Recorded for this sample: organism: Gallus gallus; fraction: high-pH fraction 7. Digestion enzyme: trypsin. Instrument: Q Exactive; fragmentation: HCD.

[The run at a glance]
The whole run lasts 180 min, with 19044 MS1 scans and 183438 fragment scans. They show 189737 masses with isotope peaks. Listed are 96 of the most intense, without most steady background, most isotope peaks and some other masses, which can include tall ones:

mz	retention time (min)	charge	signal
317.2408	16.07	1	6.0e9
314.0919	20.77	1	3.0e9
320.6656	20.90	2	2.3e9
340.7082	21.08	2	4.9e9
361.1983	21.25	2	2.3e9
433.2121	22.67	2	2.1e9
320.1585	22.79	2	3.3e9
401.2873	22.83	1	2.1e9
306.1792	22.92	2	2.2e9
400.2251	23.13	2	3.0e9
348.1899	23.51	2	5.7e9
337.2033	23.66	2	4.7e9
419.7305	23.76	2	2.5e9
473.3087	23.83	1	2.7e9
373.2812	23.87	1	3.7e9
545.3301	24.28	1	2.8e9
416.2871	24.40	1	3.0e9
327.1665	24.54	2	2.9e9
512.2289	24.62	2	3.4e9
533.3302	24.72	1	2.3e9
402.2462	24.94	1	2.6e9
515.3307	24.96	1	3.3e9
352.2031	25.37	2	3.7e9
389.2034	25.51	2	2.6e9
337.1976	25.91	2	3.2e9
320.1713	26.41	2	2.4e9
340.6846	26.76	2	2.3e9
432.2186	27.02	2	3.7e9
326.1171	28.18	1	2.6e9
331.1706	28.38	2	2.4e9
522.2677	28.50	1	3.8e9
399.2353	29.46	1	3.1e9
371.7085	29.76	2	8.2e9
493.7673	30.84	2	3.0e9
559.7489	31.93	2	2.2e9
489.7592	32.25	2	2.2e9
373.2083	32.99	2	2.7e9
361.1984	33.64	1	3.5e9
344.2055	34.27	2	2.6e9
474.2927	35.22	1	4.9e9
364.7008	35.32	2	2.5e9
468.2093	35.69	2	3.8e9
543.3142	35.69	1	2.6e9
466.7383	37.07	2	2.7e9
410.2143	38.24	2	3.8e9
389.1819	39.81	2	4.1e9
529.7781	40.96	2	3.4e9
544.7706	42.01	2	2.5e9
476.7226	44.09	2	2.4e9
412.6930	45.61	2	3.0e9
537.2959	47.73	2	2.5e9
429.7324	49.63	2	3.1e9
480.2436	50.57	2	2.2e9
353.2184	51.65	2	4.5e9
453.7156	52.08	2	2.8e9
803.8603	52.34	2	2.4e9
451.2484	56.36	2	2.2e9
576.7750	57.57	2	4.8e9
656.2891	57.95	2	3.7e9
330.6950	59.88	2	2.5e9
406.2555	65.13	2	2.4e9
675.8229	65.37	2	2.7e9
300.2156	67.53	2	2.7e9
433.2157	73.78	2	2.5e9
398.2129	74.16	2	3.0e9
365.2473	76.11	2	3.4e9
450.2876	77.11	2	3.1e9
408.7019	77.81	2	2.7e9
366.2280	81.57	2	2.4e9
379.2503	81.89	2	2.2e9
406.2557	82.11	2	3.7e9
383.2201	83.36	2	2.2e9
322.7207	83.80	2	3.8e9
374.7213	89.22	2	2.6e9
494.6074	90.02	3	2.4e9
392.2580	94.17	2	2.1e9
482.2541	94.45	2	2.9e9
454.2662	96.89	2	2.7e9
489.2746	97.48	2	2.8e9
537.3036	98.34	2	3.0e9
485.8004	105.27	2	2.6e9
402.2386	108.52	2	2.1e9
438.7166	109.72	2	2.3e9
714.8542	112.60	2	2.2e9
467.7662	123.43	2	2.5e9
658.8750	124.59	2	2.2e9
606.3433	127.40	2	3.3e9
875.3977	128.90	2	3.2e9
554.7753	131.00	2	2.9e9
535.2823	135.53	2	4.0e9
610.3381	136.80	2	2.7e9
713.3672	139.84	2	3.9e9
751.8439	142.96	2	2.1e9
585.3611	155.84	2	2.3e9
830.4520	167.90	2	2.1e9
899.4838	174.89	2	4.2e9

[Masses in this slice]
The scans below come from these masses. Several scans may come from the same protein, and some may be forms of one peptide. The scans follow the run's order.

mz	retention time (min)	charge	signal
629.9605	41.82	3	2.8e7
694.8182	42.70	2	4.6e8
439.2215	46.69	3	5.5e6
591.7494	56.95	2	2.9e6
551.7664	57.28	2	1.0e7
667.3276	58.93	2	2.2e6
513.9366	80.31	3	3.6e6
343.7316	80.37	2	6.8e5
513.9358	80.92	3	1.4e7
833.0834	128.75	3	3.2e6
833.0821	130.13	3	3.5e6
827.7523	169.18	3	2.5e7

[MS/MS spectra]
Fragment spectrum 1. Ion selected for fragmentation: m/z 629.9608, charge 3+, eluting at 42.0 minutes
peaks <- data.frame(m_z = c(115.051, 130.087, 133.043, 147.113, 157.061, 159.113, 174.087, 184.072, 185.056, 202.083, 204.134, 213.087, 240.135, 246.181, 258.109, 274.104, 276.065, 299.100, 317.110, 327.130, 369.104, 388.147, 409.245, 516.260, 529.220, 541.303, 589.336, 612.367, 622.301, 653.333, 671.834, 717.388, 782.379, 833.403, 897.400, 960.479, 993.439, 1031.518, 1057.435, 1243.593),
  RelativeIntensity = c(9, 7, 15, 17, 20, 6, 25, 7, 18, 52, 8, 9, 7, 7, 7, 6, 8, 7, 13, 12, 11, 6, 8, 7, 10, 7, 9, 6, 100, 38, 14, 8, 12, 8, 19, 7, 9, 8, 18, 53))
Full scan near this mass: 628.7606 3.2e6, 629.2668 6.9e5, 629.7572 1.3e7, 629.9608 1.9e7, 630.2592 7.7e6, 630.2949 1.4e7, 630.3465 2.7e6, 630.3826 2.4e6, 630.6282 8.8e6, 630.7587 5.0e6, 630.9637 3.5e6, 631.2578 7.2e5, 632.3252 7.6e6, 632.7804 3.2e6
Assigned peaks: {"147.113": "y1", "204.134": "y2", "717.388": "y6", "960.479": "y8", "1031.518": "y9", "516.260": "y9(2+)", "1243.593": "y11", "622.301": "y11(2+)", "671.834": "y12(2+)", "202.083": "b2", "317.110": "b3", "388.147": "b4", "130.087": "y1-NH3", "184.072": "b2-H2O", "185.056": "b2-NH3", "299.100": "b3-H2O", "174.087": "a2", "213.087": "PD internal", "258.109": "QE internal", "274.104": "SDA internal"}
Match: NSDAASVPDANEAK(cam)QEGK (tentative, 55%) / NSDAASVPDANEAKQE(cam)GK (doubtful, 5%)
The doubt is over which residue is modified.
Protein: Heparin binding growth factor (HDGF, A0A8V1AE27), if the peptide is right

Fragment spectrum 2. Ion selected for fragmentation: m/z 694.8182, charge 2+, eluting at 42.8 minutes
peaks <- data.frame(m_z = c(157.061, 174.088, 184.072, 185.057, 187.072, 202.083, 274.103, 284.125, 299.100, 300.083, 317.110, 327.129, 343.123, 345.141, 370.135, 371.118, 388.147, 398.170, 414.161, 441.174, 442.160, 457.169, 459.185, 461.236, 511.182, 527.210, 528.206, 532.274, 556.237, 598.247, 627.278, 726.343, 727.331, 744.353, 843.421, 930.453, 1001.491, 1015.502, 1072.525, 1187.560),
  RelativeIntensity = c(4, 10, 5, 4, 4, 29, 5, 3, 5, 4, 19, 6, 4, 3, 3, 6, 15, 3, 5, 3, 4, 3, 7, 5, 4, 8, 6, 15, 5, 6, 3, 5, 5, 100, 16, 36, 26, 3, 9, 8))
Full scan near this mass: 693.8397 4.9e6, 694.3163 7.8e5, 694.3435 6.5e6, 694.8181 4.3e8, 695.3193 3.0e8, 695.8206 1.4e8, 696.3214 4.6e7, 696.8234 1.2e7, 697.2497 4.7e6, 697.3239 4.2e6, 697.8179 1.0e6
Assigned peaks: {"461.236": "y4", "532.274": "y5", "744.353": "y7", "843.421": "y8", "930.453": "y9", "1001.491": "y10", "1072.525": "y11", "1187.560": "y12", "202.083": "b2", "317.110": "b3", "388.147": "b4", "459.185": "b5", "726.343": "y7-H2O", "727.331": "y7-NH3", "184.072": "b2-H2O", "185.057": "b2-NH3", "299.100": "b3-H2O", "300.083": "b3-NH3", "370.135": "b4-H2O", "371.118": "b4-NH3", "441.174": "b5-H2O", "442.160": "b5-NH3", "528.206": "b6-H2O", "627.278": "b7-H2O", "174.088": "a2", "187.072": "DA internal", "274.103": "SDA internal", "284.125": "PDA internal", "345.141": "SDAA internal", "398.170": "PDAN internal", "527.210": "PDANE internal", "598.247": "PDANEA internal"}
Match: NSDAASVPDANEAK (confident, 99%)
Protein: Heparin binding growth factor (HDGF, A0A8V1AE27)

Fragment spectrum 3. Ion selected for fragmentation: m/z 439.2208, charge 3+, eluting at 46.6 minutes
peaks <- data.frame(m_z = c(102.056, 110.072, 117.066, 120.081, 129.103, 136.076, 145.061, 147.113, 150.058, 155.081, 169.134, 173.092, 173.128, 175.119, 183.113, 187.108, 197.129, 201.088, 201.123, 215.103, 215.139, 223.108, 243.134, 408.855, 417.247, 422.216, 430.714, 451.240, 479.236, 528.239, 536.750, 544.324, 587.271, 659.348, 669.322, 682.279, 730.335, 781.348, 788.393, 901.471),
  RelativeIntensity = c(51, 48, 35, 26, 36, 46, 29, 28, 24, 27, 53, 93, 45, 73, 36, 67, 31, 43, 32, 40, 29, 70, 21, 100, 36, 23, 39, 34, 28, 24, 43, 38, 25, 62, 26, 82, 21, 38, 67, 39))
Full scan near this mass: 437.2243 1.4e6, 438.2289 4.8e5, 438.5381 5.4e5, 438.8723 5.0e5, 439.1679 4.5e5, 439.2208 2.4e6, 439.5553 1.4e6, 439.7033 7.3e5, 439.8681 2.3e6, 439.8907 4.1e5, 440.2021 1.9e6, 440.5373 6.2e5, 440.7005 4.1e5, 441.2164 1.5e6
Assigned peaks: {"175.119": "y1", "544.324": "y4", "659.348": "y5", "788.393": "y6", "901.471": "y7", "451.240": "y7(2+)", "201.088": "b2", "173.092": "a2", "102.056": "imm(E)"}
Match: AEDVLEDSPK(cam)R (leaning, 70%)
Protein: Heparin binding growth factor (HDGF, A0A8V1AE27), if the peptide is right

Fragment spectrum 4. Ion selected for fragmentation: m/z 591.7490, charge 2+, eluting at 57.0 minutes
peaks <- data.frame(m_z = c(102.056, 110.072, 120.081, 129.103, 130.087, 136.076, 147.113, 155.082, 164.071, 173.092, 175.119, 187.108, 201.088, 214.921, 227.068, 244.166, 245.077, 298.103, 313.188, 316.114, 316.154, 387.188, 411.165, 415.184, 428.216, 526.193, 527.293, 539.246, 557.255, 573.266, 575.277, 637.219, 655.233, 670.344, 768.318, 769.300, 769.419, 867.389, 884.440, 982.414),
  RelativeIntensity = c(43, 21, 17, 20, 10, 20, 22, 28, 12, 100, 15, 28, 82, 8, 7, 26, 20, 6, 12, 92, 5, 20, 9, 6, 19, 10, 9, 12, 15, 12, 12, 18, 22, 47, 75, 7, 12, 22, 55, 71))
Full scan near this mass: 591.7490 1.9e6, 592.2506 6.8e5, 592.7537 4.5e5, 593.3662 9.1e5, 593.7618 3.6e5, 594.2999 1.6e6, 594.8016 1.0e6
Assigned peaks: {"147.113": "y1", "244.166": "y2", "411.165": "y3", "526.193": "y4", "655.233": "y5", "768.318": "y6", "867.389": "y7", "982.414": "y8", "201.088": "b2", "316.114": "b3", "415.184": "b4", "129.103": "y1-H2O", "130.087": "y1-NH3", "313.188": "y3-H3PO4", "428.216": "y4-H3PO4", "557.255": "y5-H3PO4", "637.219": "y5-H2O", "670.344": "y6-H3PO4", "884.440": "y8-H3PO4", "298.103": "b3-H2O", "173.092": "a2", "387.188": "a4", "227.068": "ED-H2O internal", "245.077": "ED internal", "102.056": "imm(E)"}
Match: AEDVLEDS(ph)PK (confident, 99%)
Protein: Heparin binding growth factor (HDGF, A0A8V1AE27)

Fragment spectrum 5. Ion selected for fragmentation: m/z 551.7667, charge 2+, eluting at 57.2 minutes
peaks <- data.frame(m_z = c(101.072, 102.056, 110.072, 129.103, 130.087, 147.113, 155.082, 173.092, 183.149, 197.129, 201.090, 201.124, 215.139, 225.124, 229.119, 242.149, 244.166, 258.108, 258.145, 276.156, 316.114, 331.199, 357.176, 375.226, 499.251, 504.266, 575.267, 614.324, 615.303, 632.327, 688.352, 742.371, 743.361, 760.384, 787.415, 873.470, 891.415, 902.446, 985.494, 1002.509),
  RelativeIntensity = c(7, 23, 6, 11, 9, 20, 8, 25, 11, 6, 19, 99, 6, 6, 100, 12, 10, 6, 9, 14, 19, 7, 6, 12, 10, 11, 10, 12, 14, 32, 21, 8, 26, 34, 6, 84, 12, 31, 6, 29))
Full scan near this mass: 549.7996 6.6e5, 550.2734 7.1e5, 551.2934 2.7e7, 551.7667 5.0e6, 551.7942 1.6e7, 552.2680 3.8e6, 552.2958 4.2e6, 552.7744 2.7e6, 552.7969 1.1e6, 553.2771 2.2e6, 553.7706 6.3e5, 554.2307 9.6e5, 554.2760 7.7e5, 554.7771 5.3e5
Relative to scan 4, this peptide measures about 79.96 Da lighter. Shared peaks include that scan's b2, b3, y1 and y2. Shifted by that mass: scan 4's y3 to 331.199, y5 to 575.267, y6 to 688.352, y7 to 787.415, y8 to 902.446.
Assigned peaks: {"147.113": "y1", "244.166": "y2", "331.199": "y3", "575.267": "y5", "688.352": "y6", "787.415": "y7", "902.446": "y8", "201.090": "b2", "316.114": "b3", "129.103": "y1-H2O", "130.087": "y1-NH3", "173.092": "a2", "102.056": "imm(E)"}
Match: AEDVLEDSPK (confident, 99%)
Protein: Heparin binding growth factor (HDGF, A0A8V1AE27)
Probably co-isolated: VELQQEVEK, 2+, precursor 551.30. Ions: b2 229.119, y2 276.156, y3 375.226, y4 504.266, y5 632.327, y6 760.384, y7 873.470, y8 1002.509

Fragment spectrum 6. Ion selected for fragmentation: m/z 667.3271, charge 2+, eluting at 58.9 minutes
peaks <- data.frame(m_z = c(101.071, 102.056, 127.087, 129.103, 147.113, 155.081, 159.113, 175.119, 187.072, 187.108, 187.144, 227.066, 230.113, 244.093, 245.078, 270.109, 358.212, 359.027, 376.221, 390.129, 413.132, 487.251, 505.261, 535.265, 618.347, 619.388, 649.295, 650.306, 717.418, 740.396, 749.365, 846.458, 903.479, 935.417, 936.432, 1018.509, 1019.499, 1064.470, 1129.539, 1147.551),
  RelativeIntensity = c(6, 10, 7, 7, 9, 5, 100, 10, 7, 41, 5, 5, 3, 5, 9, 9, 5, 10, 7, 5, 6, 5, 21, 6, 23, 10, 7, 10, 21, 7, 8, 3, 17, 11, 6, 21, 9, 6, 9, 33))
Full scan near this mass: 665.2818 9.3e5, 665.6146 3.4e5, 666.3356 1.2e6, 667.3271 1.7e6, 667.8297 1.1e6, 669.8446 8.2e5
Assigned peaks: {"147.113": "y1", "376.221": "y3", "505.261": "y4", "618.347": "y5", "717.418": "y6", "846.458": "y7", "903.479": "y8", "1018.509": "y9", "1147.551": "y10", "187.108": "b2", "129.103": "y1-H2O", "358.212": "y3-H2O", "487.251": "y4-H2O", "1129.539": "y10-H2O", "159.113": "a2", "187.072": "GE internal", "227.066": "ED-H2O internal", "230.113": "QT internal", "245.078": "ED internal", "101.071": "imm(Q)", "102.056": "imm(E)"}
Match: SVEDGEVIEQTK (confident, 99%)
Protein: ER membrane protein complex subunit 1 (EMC1, Q5ZL00)

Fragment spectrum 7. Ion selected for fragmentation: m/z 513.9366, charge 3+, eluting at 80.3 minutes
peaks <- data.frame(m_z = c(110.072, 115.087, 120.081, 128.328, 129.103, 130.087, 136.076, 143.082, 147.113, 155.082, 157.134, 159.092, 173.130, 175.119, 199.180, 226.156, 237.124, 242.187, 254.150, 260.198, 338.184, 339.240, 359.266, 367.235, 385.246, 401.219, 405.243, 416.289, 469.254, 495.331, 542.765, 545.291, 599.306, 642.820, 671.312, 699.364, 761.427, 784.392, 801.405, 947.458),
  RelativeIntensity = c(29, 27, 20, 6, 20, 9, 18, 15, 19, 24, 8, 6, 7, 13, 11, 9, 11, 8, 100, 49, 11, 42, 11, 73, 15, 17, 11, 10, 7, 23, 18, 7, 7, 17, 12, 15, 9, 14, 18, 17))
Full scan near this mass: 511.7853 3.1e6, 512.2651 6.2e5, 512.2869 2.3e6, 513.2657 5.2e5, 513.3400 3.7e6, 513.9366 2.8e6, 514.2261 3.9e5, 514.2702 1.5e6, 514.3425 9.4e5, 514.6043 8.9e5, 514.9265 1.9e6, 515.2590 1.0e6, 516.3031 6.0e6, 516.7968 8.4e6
Assigned peaks: {"147.113": "y1", "469.254": "y4", "671.312": "y6", "784.392": "y7", "947.458": "y8", "542.765": "y9(2+)", "599.306": "y10(2+)", "642.820": "y11(2+)", "699.364": "y12(2+)", "143.082": "b2", "129.103": "y1-H2O", "130.087": "y1-NH3", "115.087": "a2", "338.184": "SLH internal", "385.246": "AISL internal", "110.072": "imm(H)", "136.076": "imm(Y)"}
Match: AAISLHYLSN(deam)GHQK (fairly confident, 95%)
Protein: ER membrane protein complex subunit 1 (EMC1, Q5ZL00)

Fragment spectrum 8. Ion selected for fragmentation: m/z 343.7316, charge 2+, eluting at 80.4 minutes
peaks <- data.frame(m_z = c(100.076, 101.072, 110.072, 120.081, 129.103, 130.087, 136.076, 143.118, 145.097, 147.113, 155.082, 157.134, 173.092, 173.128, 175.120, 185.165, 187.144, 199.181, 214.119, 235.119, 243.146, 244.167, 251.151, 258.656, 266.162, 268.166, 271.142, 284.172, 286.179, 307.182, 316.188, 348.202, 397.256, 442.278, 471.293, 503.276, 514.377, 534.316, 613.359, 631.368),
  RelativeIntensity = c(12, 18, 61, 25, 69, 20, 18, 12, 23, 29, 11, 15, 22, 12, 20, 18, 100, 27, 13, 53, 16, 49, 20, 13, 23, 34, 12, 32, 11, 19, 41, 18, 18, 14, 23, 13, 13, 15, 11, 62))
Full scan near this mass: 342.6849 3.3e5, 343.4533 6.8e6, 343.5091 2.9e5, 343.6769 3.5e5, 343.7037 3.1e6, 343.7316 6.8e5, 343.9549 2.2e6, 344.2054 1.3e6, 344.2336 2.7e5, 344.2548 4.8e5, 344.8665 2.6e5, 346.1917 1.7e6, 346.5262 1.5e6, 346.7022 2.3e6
Assigned peaks: no assignments
Match: unknown

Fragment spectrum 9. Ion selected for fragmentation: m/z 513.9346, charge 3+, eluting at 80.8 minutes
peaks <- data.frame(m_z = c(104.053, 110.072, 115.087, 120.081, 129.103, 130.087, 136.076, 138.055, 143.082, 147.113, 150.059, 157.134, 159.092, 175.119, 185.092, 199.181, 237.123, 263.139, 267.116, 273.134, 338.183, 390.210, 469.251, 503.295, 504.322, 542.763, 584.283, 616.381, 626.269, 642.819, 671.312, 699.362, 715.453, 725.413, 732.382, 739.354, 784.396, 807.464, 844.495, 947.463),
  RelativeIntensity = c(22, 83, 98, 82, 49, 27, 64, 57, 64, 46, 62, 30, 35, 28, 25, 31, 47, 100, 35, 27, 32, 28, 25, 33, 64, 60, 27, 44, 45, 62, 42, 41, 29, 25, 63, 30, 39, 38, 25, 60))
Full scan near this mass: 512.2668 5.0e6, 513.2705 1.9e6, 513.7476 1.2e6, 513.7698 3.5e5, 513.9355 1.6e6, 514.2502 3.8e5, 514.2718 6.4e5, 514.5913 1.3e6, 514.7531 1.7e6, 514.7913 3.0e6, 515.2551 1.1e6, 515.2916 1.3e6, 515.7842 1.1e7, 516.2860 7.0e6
Same precursor as scan 7. The peaks in common include scan 7's y1, y4, y6, y7, y8, y9(2+), y11(2+) and y12(2+).
Assigned peaks: {"147.113": "y1", "469.251": "y4", "584.283": "y5", "671.312": "y6", "784.396": "y7", "947.463": "y8", "542.763": "y9(2+)", "642.819": "y11(2+)", "699.362": "y12(2+)", "143.082": "b2", "129.103": "y1-H2O", "130.087": "y1-NH3", "115.087": "a2", "338.183": "SLH internal", "110.072": "imm(H)", "136.076": "imm(Y)"}
Match: AAISLHYLSN(deam)GHQK (confident, 98%)
Protein: ER membrane protein complex subunit 1 (EMC1, Q5ZL00)

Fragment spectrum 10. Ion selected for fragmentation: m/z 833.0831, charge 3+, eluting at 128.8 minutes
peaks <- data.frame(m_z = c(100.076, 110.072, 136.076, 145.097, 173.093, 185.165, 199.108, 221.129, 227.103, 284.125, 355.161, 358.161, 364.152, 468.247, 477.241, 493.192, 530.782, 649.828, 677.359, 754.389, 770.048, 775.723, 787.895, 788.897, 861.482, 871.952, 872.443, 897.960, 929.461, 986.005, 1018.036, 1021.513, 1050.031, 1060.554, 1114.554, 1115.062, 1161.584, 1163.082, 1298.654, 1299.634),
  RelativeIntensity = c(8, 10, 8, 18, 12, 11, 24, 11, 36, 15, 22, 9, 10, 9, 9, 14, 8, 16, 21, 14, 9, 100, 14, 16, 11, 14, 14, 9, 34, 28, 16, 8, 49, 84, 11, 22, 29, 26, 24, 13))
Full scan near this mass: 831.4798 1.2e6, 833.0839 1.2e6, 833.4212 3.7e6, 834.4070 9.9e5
Assigned peaks: {"477.241": "y5", "677.359": "y7", "861.482": "y9", "1161.584": "y12", "1298.654": "y13", "649.828": "y13(2+)", "871.952": "y17(2+)", "929.461": "y18(2+)", "986.005": "y19(2+)", "1021.513": "y20(2+)", "1050.031": "y21(2+)", "1114.554": "y22(2+)", "1163.082": "y23(2+)", "775.723": "y23(3+)", "173.093": "b2", "1018.036": "y21-CH4SO(2+)", "145.097": "a2", "199.108": "TP internal", "227.103": "PE internal", "284.125": "PEG internal", "355.161": "PEGA internal", "468.247": "PEGAI internal", "110.072": "imm(H)", "1115.062": "y22(2+) isotope"}
Match: ATPEGAIDAM(ox)LIHGQDAITVSSAGR (confident, 99%)
Protein: ER membrane protein complex subunit 1 (EMC1, Q5ZL00)

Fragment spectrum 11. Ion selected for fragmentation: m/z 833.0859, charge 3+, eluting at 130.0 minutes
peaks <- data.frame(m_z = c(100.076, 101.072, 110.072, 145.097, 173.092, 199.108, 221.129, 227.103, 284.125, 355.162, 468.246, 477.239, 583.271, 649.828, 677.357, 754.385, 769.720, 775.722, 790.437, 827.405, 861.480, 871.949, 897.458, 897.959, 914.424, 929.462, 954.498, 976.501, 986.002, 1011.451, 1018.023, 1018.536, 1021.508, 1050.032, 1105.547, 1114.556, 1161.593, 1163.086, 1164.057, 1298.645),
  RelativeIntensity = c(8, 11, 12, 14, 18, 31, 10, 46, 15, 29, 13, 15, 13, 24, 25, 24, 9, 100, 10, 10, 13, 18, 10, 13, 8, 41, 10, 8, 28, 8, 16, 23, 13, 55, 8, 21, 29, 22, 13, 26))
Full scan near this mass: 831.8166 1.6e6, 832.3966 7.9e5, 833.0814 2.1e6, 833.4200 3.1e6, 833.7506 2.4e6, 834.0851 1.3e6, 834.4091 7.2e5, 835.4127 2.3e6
Same precursor as scan 10. The peaks in common include that scan's y17(2+), y18(2+), y19(2+), y20(2+), y21(2+), y22(2+), y23(2+) and y23(3+).
Assigned peaks: {"477.239": "y5", "677.357": "y7", "790.437": "y8", "861.480": "y9", "976.501": "y10", "1161.593": "y12", "1298.645": "y13", "649.828": "y13(2+)", "871.949": "y17(2+)", "929.462": "y18(2+)", "986.002": "y19(2+)", "1021.508": "y20(2+)", "1050.032": "y21(2+)", "1114.556": "y22(2+)", "1163.086": "y23(2+)", "775.722": "y23(3+)", "173.092": "b2", "897.458": "y18-CH4SO(2+)", "1105.547": "y22-H2O(2+)", "145.097": "a2", "827.405": "p-NH3(3+)", "199.108": "TP internal", "227.103": "PE internal", "284.125": "PEG internal", "355.162": "PEGA internal", "468.246": "PEGAI internal", "583.271": "PEGAID internal", "101.072": "imm(Q)", "110.072": "imm(H)", "897.959": "y18-CH4SO(2+) isotope"}
Match: ATPEGAIDAM(ox)LIHGQDAITVSSAGR (confident, 99%)
Protein: ER membrane protein complex subunit 1 (EMC1, Q5ZL00)

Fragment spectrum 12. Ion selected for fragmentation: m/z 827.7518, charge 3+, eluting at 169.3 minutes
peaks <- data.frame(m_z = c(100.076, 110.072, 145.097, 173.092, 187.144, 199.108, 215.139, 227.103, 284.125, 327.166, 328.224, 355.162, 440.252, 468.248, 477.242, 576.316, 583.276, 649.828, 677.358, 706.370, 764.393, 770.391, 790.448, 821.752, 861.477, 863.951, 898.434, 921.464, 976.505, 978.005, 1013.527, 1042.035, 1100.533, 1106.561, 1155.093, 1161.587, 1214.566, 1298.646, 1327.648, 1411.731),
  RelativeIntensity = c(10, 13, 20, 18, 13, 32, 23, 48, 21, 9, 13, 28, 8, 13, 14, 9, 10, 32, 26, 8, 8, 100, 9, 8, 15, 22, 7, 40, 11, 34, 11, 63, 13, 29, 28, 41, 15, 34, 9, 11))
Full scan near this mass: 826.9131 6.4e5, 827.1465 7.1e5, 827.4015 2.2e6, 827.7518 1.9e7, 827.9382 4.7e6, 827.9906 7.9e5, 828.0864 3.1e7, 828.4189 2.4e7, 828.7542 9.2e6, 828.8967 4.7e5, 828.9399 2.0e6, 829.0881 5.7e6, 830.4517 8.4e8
Compared with scan 10, this peptide measures about 15.99 Da lighter. The peaks in common include that scan's b2, y5, y7, y9, y12, y13 and y13(2+). Moved by the same mass, divided by the ion's charge: scan 10's y17(2+) to 863.951, y18(2+) to 921.464, y19(2+) to 978.005, y20(2+) to 1013.527, y21(2+) to 1042.035.
Assigned peaks: {"477.242": "y5", "576.316": "y6", "677.358": "y7", "790.448": "y8", "861.477": "y9", "976.505": "y10", "1161.587": "y12", "1298.646": "y13", "649.828": "y13(2+)", "1411.731": "y14", "706.370": "y14(2+)", "863.951": "y17(2+)", "921.464": "y18(2+)", "978.005": "y19(2+)", "1013.527": "y20(2+)", "1042.035": "y21(2+)", "1106.561": "y22(2+)", "1155.093": "y23(2+)", "770.391": "y23(3+)", "173.092": "b2", "145.097": "a2", "821.752": "p-H2O(3+)", "187.144": "IT-CO internal", "199.108": "TP internal", "215.139": "IT internal", "227.103": "PE internal", "284.125": "PEG internal", "355.162": "PEGA internal", "468.248": "PEGAI internal", "583.276": "PEGAID internal", "110.072": "imm(H)"}
Match: ATPEGAIDAMLIHGQDAITVSSAGR (confident, 99%)
Protein: ER membrane protein complex subunit 1 (EMC1, Q5ZL00)

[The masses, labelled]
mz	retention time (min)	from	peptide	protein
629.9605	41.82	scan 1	NSDAASVPDANEAK(cam)QEGK (uncertain)	HDGF, if the peptide is right
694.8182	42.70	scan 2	NSDAASVPDANEAK	HDGF
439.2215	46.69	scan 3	AEDVLEDSPK(cam)R (uncertain)	HDGF, if the peptide is right
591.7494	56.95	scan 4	AEDVLEDS(ph)PK	HDGF
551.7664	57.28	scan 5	AEDVLEDSPK	HDGF
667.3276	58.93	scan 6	SVEDGEVIEQTK	EMC1
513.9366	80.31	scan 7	AAISLHYLSN(deam)GHQK	EMC1
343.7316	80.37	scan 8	no label	-
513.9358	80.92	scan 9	AAISLHYLSN(deam)GHQK	EMC1
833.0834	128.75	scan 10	ATPEGAIDAM(ox)LIHGQDAITVSSAGR	EMC1
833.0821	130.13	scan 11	ATPEGAIDAM(ox)LIHGQDAITVSSAGR	EMC1
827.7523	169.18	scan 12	ATPEGAIDAMLIHGQDAITVSSAGR	EMC1

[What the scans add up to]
- Scans 2, 4 and 5: 2 peptides of Heparin binding growth factor (HDGF, A0A8V1AE27). These scans cover residues 265-274 and 310-323 of its 340 residues. Scans 1 and 3 may belong here too.
- Scans 6, 7, 9, 10, 11 and 12: 3 peptides of ER membrane protein complex subunit 1 (EMC1, Q5ZL00). These scans cover residues 75-99, 143-156 and 197-208 of its 983 residues.